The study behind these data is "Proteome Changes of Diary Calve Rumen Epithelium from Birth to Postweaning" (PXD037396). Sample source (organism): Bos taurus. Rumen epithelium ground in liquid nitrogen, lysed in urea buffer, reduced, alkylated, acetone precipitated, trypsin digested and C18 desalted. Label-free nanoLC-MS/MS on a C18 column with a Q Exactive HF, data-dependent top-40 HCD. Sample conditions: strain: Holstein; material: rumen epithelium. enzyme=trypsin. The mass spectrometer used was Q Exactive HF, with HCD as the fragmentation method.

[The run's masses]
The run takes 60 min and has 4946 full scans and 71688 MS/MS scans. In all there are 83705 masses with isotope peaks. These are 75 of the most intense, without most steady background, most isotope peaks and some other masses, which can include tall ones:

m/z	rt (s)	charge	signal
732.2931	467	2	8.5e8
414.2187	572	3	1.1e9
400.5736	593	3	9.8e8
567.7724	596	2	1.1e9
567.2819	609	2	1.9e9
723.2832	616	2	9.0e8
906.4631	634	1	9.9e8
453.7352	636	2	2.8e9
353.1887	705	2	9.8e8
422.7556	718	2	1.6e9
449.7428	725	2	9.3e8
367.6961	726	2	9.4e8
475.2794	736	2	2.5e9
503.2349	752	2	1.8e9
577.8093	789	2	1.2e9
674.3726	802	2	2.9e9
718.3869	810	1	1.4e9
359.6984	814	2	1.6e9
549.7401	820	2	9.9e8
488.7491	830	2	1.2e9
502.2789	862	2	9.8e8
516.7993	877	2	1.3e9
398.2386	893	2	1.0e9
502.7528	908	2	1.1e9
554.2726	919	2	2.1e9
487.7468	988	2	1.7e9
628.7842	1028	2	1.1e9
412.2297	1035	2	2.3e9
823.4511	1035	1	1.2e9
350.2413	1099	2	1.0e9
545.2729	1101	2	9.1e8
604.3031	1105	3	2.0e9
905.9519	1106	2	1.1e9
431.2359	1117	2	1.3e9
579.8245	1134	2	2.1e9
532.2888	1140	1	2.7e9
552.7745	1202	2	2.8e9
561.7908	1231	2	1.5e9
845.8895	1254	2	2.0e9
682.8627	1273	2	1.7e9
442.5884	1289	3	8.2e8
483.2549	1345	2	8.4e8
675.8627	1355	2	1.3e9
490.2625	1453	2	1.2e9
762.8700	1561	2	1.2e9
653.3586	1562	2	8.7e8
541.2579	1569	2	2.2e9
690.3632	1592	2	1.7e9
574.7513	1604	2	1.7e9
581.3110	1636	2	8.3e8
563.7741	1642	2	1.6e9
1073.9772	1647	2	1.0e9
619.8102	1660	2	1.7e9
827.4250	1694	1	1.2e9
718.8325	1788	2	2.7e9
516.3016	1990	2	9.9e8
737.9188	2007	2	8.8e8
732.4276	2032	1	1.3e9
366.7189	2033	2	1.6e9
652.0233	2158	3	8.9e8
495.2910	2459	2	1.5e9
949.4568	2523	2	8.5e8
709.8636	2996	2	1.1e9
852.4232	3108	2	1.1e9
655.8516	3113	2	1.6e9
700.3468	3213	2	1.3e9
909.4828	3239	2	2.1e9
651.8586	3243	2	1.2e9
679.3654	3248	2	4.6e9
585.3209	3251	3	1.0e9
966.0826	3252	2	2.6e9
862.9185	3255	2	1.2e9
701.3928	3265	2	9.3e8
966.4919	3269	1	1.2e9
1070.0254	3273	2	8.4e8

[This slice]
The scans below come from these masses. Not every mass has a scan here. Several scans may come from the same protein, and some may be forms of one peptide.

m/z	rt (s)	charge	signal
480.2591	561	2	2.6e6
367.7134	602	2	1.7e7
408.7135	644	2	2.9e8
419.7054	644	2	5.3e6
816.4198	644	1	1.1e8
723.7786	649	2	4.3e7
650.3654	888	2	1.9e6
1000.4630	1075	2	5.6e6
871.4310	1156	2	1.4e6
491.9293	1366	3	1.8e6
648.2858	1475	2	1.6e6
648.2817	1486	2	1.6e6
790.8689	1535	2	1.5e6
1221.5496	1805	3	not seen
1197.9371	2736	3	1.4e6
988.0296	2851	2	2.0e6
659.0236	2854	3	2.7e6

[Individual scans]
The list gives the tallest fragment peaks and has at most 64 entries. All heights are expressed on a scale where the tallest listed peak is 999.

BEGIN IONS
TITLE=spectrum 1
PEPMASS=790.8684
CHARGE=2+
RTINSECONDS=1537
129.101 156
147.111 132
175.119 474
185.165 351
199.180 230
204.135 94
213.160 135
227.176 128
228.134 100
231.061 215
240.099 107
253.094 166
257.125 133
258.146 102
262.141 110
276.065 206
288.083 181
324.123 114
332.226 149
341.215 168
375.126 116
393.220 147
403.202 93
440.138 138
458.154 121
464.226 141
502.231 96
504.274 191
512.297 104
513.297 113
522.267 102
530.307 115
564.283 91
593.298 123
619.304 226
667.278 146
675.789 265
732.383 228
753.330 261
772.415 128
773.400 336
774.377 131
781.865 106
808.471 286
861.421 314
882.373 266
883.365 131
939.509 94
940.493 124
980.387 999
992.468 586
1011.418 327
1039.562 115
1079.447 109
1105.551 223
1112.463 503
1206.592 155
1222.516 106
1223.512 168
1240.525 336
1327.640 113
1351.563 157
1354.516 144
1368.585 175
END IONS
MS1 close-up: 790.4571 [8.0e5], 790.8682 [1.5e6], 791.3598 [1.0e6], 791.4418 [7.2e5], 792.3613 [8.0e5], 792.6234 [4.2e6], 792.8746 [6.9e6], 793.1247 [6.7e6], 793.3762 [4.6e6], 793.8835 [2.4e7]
Assigned peaks:
- 175.119: y1 +R
- 393.220: y3 +AF
- 522.267: y4 +E
- 593.298: y5 +A
- 753.330: y6 +C[Carbamidomethyl]
- 882.373: y7 +E
- 1011.418: y8 +E
- 1112.463: y9 +T
- 1240.525: y10 +Q
- 1368.585: y11 +Q
- 213.160: b2 +LV
- 341.215: b3 +Q
- 1222.516: y10-18
- 1223.512: y10-17
- 1351.563: y11-17
- 675.789: y11-18^2
- 185.165: a2
- 781.865: parent-18^2
Leading candidate: LVQQTEEC[Carbamidomethyl]AEAFR, high, 99%
From: L-fucose kinase (FCSK, A6QP44)

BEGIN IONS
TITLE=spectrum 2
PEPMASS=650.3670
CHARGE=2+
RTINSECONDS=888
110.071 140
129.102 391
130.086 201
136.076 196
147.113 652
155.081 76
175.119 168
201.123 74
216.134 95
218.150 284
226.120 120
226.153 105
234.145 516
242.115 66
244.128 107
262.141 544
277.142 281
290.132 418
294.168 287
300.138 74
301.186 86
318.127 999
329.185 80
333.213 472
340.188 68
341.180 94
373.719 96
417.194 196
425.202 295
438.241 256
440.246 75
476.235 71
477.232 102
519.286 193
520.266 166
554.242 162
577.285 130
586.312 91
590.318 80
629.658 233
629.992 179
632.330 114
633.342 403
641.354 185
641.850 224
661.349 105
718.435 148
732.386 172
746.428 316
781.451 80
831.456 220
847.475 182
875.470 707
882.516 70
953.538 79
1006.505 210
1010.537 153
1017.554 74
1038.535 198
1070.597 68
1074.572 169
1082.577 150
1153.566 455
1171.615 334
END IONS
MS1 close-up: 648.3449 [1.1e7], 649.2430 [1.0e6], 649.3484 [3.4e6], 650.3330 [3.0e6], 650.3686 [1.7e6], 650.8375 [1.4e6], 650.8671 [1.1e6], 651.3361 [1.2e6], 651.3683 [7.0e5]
Assigned peaks:
- 147.113: y1 +K
- 218.150: y2 +A
- 519.286: y5 +TAE
- 590.318: y6 +A
- 661.349: y7 +A
- 732.386: y8 +A
- 831.456: y9 +V
- 1017.554: y11 +SV
- 1074.572: y12 +G
- 1171.615: y13 +P
- 586.312: y13^2
- 226.153: b2 +KP
- 781.451: b9
- 882.516: b10 +T
- 953.538: b11 +A
- 1082.577: b12 +E
- 129.102: y1-18
- 130.086: y1-17
- 201.123: y2-17
- 329.185: y3-18
- 641.354: parent-18^2
- 641.850: parent-17^2
- 226.120: int(GSV-18)
- 242.115: int(PGS)
- 244.128: int(GSV)
- 341.180: int(PGSV)
- 440.246: int(PGSVV)
Leading candidate: KPGSVVAAATAEAK, high, 99%
From: Methyl-CpG-binding protein 2 (MECP2, A0AAA9RUJ0)
Probably mixed in: HRPELIEYDK/2 at m/z 650.34, with y2 262.141, b2 294.168, y3 425.202, y4 554.242, b5 633.342, b6 746.428, b7 875.470, y8 1006.505, b8 1038.535, b9 1153.566

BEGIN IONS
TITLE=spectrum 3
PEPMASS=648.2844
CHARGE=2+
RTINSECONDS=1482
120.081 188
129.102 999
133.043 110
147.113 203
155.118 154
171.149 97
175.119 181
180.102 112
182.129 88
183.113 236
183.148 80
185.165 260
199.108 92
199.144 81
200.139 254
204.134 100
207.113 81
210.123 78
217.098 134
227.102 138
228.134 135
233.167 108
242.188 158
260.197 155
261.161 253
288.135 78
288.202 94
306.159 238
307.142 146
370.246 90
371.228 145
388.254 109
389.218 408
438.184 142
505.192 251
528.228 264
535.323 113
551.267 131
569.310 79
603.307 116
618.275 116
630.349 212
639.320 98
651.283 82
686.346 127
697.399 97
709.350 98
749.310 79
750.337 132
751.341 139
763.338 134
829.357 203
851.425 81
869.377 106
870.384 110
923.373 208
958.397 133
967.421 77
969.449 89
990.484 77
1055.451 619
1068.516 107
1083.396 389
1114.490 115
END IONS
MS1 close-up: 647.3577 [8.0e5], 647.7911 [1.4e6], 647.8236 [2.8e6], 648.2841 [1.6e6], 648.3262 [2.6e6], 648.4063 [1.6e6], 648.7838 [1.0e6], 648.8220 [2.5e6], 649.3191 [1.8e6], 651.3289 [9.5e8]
Assigned peaks:
- 175.119: y1 +R
- 306.159: y2 +M
- 763.338: y6
- 923.373: y7 +C[Carbamidomethyl]
- 1083.396: y8 +C[Carbamidomethyl]
- 185.165: a2
- 133.043: C(cam) immonium
Leading candidate: IVC[Carbamidomethyl]C[Carbamidomethyl]NLDDMR, fairly high, 90%
From: L-fucose kinase (FCSK, A6QP44)
Probably mixed in: LKPEYDIMC[Carbamidomethyl]K/2 at m/z 648.82, with y1 147.113, b2 242.188, y2 307.142, y3 438.184, y4 551.267, y6 829.357, y7 958.397, y8 1055.451

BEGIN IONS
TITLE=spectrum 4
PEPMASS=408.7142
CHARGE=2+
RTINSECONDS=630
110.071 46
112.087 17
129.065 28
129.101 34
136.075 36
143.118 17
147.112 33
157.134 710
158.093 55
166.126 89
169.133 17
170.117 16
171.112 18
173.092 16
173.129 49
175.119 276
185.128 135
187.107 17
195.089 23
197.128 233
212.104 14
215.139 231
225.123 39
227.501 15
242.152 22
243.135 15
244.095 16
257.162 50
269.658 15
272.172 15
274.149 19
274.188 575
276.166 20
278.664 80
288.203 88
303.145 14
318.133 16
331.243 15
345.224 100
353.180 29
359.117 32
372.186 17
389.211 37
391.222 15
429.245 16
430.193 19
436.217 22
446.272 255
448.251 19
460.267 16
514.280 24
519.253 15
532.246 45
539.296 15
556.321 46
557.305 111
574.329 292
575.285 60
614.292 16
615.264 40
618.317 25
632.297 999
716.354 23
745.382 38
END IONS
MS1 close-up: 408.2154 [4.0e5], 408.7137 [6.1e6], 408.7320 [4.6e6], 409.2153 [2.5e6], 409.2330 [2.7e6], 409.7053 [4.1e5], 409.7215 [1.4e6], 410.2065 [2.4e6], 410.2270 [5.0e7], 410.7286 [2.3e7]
Assigned peaks:
- 175.119: y1 +R
- 274.188: y2 +V
- 389.211: y3 +D
- 575.285: y5 +GE
- 632.297: y6 +G
- 745.382: y7 +L
- 185.128: b2 +AL
- 242.152: b3 +G
- 158.093: y1-17
- 257.162: y2-17
- 372.186: y3-17
- 614.292: y6-18
- 615.264: y6-17
- 157.134: a2
- 143.118: int(LG-28)
- 171.112: int(LG)
- 359.117: int(GGED)
- 112.087: R-17 immonium
Leading candidate: ALGGEDVR, high, 99%
From: Alpha-2-HS-glycoprotein (AHSG, P12763)

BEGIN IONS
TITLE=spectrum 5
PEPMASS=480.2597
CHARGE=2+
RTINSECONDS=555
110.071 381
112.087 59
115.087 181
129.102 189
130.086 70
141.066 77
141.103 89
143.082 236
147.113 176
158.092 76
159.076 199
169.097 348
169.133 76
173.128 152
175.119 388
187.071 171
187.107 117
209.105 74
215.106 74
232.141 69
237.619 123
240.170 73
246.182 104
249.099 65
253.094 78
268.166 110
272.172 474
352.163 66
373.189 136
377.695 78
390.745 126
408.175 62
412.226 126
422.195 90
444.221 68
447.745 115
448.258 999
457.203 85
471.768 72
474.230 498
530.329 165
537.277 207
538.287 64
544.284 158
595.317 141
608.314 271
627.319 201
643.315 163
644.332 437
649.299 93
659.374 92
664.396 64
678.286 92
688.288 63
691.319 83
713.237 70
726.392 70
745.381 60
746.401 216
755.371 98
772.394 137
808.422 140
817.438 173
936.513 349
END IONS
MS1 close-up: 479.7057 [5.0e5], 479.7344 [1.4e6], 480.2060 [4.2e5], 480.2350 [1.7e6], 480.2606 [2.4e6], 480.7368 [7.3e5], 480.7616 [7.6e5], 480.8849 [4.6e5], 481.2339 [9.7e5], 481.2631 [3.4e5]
Assigned peaks:
- 147.113: y1 +K
- 246.182: y2 +V
- 530.329: y5 +GVQ
- 659.374: y6 +E
- 746.401: y7 +S
- 817.438: y8 +A
- 143.082: b2 +AA
- 129.102: y1-18
- 130.086: y1-17
- 115.087: a2
Leading candidate: AAASEGVQVK, fairly high, 90%
From: Methyl-CpG-binding protein 2 (MECP2, A0AAA9RUJ0)

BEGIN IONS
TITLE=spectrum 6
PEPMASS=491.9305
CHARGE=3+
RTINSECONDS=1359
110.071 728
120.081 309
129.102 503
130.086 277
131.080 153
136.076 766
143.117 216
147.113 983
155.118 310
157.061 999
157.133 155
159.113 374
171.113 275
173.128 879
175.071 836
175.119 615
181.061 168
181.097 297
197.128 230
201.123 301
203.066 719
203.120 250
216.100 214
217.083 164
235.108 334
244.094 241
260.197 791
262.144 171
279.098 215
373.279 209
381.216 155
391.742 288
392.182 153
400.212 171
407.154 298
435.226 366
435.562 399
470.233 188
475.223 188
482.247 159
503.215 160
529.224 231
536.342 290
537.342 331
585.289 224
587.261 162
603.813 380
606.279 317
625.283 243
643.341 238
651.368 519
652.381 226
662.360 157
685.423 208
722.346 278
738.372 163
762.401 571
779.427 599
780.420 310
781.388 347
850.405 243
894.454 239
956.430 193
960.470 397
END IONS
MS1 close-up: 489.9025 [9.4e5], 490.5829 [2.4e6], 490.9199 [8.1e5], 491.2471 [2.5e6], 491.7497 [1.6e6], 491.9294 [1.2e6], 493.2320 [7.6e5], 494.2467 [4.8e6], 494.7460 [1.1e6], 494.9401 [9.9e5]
Assigned peaks:
- 175.119: y1 +R
- 585.289: y4 +C[Carbamidomethyl]HL
- 722.346: y5 +H
- 850.405: y6 +Q
- 482.247: y7^2 +L
- 603.813: y10^2 +GSV
- 435.226: y11^3 +P
- 171.113: b2 +LG
- 143.117: a2
- 110.071: H immonium
- 435.562: y11^3 iso1
Leading candidate: LGPGSVLQHC[Carbamidomethyl]HLR, high, 99%
From: L-fucose kinase (FCSK, A6QP44)
Probably mixed in: SDQDYILK/2 at m/z 491.25, with y1 147.113, b2 203.066, y2 260.197, y3 373.279, y4 536.342, y5 651.368, y6 779.427, y7 894.454

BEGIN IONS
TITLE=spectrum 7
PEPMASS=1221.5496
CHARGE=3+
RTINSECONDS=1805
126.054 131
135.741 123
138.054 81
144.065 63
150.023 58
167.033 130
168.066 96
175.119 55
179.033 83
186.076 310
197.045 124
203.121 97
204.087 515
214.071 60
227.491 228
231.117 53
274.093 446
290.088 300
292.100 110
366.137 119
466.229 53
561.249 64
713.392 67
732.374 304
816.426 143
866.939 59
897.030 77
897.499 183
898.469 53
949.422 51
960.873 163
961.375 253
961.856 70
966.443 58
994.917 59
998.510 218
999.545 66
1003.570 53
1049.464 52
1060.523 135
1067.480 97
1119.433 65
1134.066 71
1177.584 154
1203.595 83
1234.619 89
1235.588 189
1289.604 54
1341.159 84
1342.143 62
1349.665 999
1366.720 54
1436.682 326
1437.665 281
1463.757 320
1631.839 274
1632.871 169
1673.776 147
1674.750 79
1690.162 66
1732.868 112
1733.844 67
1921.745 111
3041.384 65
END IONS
Assigned peaks: none
Leading candidate: none found

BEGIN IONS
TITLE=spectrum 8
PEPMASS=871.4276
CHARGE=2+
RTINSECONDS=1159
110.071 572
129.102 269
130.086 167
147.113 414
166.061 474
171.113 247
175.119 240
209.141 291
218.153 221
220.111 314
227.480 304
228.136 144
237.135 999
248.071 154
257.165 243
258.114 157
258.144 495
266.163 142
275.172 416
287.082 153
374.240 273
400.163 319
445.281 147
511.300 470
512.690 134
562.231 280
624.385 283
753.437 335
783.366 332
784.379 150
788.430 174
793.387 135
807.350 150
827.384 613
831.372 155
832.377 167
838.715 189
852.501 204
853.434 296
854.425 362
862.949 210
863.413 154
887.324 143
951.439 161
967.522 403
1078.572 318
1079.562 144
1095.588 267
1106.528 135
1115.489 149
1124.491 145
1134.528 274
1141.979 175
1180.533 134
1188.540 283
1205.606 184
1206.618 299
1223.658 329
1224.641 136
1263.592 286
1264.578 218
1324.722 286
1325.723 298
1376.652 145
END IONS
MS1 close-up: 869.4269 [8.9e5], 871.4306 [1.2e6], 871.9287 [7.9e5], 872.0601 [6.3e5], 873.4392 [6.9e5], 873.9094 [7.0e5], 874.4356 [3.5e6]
Assigned peaks:
- 147.113: y1 +K
- 275.172: y2 +Q
- 374.240: y3 +V
- 511.300: y4 +H
- 624.385: y5 +L
- 753.437: y6 +E
- 852.501: y7 +V
- 967.522: y8 +D
- 1095.588: y9 +Q
- 1223.658: y10 +Q
- 171.113: b2 +IG
- 258.144: b3 +S
- 129.102: y1-18
- 130.086: y1-17
- 1078.572: y9-17
- 1205.606: y10-18
- 1206.618: y10-17
- 400.163: b4-18
- 110.071: H immonium
Leading candidate: IGSC[Carbamidomethyl]TQQDVELHVQK, high, 99%
From: Aspartate--tRNA ligase, cytoplasmic (DARS1, Q3SYZ4)

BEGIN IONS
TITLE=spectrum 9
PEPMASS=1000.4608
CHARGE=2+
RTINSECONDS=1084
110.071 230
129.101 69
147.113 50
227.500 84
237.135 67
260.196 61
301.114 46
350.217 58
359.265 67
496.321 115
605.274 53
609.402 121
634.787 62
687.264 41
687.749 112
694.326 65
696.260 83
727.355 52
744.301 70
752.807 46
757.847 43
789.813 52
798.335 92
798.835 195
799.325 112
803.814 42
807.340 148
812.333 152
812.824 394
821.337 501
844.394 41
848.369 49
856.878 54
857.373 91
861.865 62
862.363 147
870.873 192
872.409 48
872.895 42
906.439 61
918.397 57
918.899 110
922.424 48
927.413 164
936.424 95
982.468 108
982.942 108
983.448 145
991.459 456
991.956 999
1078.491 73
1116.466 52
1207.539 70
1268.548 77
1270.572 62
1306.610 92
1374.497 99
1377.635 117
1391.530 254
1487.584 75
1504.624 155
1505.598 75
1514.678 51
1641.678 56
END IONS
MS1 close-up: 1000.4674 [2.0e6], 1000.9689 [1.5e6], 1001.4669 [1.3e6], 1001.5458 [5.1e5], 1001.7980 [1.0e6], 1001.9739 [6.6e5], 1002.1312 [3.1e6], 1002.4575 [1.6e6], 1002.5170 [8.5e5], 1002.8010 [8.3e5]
Assigned peaks:
- 147.113: y1 +K
- 260.196: y2 +L
- 359.265: y3 +V
- 496.321: y4 +H
- 609.402: y5 +I
- 906.439: y7 +C[Carbamidomethyl]D[Cation:Na]
- 1078.491: y9 +GD
- 1207.539: y10 +E
- 1306.610: y11 +V
- 1377.635: y12 +A
- 1514.678: y13 +H
- 757.847: y13^2
- 872.409: y15^2 +TQ
- 936.424: y16^2 +Q
- 694.326: b6
- 922.424: b8 +VE
- 1391.530: b12
- 696.260: b12^2
- 1504.624: b13 +I
- 752.807: b13^2
- 1641.678: b14 +H
- 821.337: b14^2
- 870.873: b15^2 +V
- 927.413: b16^2 +L
- 129.101: y1-18
- 605.274: b5-18
- 1374.497: b12-17
- 687.264: b12-18^2
- 687.749: b12-17^2
- 1487.584: b13-17
- 744.301: b13-17^2
- 812.333: b14-18^2
- 812.824: b14-17^2
- 861.865: b15-18^2
- 862.363: b15-17^2
- 918.397: b16-18^2
- 918.899: b16-17^2
- 991.459: parent-18^2
- 991.956: parent-17^2
- 237.135: int(HV)
- 350.217: int(IHV)
- 110.071: H immonium
Leading candidate: QQTQHAVEGDC[Carbamidomethyl]DIHVLK with a sodium ion in place of a proton (+21.982 Da) (unlocalised), fairly high, 90%
From: Alpha-2-HS-glycoprotein (AHSG, P12763)

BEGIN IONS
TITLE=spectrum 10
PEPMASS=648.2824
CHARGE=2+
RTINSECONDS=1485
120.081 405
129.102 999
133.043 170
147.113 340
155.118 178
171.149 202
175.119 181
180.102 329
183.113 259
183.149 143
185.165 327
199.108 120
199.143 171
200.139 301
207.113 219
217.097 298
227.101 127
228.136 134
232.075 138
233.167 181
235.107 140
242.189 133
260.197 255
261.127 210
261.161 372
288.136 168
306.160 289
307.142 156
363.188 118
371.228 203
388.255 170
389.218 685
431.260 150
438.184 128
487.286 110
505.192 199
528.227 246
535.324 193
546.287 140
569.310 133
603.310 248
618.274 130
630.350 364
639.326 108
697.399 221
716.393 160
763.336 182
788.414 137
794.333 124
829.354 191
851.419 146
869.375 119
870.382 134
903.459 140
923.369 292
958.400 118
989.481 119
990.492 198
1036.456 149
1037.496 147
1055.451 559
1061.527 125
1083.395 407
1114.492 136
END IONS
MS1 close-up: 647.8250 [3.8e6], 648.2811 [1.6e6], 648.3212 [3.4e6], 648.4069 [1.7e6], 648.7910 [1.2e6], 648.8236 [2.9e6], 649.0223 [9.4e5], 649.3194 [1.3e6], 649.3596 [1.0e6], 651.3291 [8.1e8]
The same precursor as scan 3 and at about the same time. The peaks in common include that scan's y1, y2, y6, y7 and y8.
Assigned peaks:
- 175.119: y1 +R
- 306.160: y2 +M
- 763.336: y6
- 923.369: y7 +C[Carbamidomethyl]
- 1083.395: y8 +C[Carbamidomethyl]
- 185.165: a2
- 133.043: C(cam) immonium
Leading candidate: IVC[Carbamidomethyl]C[Carbamidomethyl]NLDDMR, fairly high, 90%
From: L-fucose kinase (FCSK, A6QP44)
Probably mixed in: LKPEYDIMC[Carbamidomethyl]K/2 at m/z 648.82, with y1 147.113, y2 307.142, y3 438.184, y6 829.354, y7 958.400, b8 990.492, y8 1055.451

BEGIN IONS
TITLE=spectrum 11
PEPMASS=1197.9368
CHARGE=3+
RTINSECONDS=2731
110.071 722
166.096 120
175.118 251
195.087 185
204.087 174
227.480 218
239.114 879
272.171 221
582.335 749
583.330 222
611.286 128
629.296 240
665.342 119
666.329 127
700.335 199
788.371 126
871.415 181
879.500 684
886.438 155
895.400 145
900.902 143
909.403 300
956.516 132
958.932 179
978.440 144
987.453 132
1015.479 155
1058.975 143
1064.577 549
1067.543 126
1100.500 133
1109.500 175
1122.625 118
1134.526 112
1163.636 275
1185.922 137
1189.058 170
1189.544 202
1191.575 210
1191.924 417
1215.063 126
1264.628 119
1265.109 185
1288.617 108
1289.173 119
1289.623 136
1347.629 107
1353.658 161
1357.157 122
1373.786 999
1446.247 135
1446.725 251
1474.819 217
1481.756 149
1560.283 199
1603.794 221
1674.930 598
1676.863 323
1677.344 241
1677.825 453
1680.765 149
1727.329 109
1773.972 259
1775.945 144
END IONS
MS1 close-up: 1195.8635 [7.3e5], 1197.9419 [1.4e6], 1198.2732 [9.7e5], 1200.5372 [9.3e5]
Assigned peaks: none
Leading candidate: no confident match

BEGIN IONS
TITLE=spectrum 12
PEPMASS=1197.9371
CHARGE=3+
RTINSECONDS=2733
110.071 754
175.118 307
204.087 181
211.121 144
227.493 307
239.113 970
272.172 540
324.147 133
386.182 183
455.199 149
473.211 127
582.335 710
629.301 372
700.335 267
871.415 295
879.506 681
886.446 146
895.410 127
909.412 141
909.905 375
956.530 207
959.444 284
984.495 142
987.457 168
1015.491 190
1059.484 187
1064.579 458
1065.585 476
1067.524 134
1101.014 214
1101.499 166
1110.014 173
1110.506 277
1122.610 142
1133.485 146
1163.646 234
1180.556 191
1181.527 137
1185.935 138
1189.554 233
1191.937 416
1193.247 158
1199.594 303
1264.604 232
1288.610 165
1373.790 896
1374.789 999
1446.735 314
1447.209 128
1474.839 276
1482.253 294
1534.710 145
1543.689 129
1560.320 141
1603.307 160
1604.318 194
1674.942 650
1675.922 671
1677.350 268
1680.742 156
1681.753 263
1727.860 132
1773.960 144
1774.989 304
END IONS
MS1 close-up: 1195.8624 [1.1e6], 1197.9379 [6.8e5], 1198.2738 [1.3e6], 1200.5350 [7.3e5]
Assigned peaks: none
Leading candidate: not identified

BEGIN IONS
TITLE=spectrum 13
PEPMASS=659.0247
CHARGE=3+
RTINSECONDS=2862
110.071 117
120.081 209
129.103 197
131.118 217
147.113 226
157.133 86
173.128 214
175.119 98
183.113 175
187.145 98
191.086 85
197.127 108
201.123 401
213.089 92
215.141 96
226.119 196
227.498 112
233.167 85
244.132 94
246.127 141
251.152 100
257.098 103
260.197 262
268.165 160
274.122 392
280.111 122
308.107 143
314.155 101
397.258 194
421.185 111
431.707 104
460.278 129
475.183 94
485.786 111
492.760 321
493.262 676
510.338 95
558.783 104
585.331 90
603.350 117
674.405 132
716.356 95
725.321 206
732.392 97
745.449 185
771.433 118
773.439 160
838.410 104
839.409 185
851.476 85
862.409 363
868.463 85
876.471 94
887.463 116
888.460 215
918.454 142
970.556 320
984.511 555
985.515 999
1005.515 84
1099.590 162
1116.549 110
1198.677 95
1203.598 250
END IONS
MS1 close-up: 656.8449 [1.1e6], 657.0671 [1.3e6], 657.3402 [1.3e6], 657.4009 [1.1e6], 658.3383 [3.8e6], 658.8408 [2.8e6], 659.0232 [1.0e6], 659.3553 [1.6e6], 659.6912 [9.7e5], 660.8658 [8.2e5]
Assigned peaks:
- 147.113: y1 +K
- 260.197: y2 +I
- 460.278: y4 +AE
- 674.405: y6 +TI
- 745.449: y7 +A
- 970.556: y9 +PQ
- 485.786: y9^2
- 1099.590: y10 +E
- 1198.677: y11 +V
- 851.476: y15^2
- 274.122: b2 +LC[Carbamidomethyl]
- 421.185: b3 +F
- 876.471: b7
- 1005.515: b8 +E
- 129.103: y1-18
- 246.127: a2
- 120.081: F immonium
Leading candidate: LC[Carbamidomethyl]FLDKVEPQATIAEIK, high, 99%
From: Very-long-chain enoyl-CoA reductase (TECR, Q3ZCD7)

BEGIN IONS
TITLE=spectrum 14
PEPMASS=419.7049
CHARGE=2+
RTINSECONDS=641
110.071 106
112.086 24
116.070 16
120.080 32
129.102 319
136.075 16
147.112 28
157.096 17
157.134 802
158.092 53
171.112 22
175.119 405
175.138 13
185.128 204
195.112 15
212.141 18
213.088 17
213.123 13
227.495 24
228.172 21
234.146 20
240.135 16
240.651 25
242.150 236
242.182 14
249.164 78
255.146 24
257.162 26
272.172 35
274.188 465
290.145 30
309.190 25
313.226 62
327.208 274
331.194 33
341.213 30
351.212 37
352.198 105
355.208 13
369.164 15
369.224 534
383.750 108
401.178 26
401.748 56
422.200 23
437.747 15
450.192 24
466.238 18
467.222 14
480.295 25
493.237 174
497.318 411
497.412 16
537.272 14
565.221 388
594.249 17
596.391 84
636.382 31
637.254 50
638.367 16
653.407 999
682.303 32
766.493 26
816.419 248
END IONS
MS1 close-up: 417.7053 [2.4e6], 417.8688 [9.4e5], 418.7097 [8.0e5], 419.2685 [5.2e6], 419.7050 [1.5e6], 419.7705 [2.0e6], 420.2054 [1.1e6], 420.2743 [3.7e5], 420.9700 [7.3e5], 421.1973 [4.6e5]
Against scan 4, this peptide measures about 21.98 Da heavier. Shared peaks include scan 4's b2, b3, y1 and y2.
Assigned peaks:
- 175.119: y1 +R
- 274.188: y2 +V
- 185.128: b2 +AL
- 242.150: b3 +G
- 450.192: b5 +GE[Cation:Na]
- 565.221: b6 +D
- 158.092: y1-17
- 257.162: y2-17
- 637.254: y6-17
- 157.134: a2
- 422.200: a5
- 112.086: R-17 immonium
Leading candidate: ALGGEDVR and a sodium ion in place of a proton (+21.982 Da), position not fixed by the fragments, fairly high, 90%
From: Alpha-2-HS-glycoprotein (AHSG, P12763)

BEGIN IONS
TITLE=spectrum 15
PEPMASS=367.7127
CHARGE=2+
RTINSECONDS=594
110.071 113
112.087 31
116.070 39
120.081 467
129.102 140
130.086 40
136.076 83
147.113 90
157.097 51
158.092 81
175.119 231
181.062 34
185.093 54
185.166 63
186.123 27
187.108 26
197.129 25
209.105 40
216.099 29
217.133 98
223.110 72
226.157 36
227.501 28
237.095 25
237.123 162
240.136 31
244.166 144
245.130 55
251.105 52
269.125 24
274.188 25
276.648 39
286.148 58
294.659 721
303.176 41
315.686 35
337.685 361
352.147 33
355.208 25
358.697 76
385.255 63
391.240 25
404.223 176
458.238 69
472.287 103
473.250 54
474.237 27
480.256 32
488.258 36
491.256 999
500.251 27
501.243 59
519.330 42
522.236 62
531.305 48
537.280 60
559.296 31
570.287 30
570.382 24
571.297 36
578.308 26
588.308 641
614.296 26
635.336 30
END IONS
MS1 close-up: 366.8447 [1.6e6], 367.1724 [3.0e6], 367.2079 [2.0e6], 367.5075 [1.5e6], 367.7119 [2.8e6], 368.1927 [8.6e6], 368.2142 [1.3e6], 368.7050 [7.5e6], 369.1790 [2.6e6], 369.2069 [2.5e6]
Assigned peaks: none
Leading candidate: no confident match

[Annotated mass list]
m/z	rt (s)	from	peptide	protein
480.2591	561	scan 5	AAASEGVQVK	MECP2
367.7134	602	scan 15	unknown	-
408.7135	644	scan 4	ALGGEDVR	AHSG
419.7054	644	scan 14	ALGGEDVR with a sodium ion in place of a proton (+21.982 Da) (unlocalised)	AHSG
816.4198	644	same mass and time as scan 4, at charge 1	ALGGEDVR	AHSG
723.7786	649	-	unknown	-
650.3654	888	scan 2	KPGSVVAAATAEAK	MECP2
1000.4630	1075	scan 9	QQTQHAVEGDC[Carbamidomethyl]DIHVLK with a sodium ion in place of a proton (+21.982 Da); the site is not settled	AHSG
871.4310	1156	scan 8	IGSC[Carbamidomethyl]TQQDVELHVQK	DARS1
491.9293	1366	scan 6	LGPGSVLQHC[Carbamidomethyl]HLR	FCSK
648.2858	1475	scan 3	IVC[Carbamidomethyl]C[Carbamidomethyl]NLDDMR	FCSK
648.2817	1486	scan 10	IVC[Carbamidomethyl]C[Carbamidomethyl]NLDDMR	FCSK
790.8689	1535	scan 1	LVQQTEEC[Carbamidomethyl]AEAFR	FCSK
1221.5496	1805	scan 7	unknown	-
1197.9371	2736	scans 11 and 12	unknown	-
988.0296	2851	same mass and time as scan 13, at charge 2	LC[Carbamidomethyl]FLDKVEPQATIAEIK	TECR
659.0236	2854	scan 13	LC[Carbamidomethyl]FLDKVEPQATIAEIK	TECR

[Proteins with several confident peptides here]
- Scans 1, 3, 6 and 10: 3 peptides of L-fucose kinase (FCSK, A6QP44). These scans cover residues 378-390, 775-784 and 963-975 of its 1079 residues.
- Scans 2 and 5: 2 peptides of Methyl-CpG-binding protein 2 (MECP2, A0AAA9RUJ0). These scans cover residues 213-222 and 283-296 of its 498 residues.
- Scans 4, 9 and 14: 2 peptides of Alpha-2-HS-glycoprotein (AHSG, P12763). These scans cover residues 104-120 and 238-245 of its 359 residues.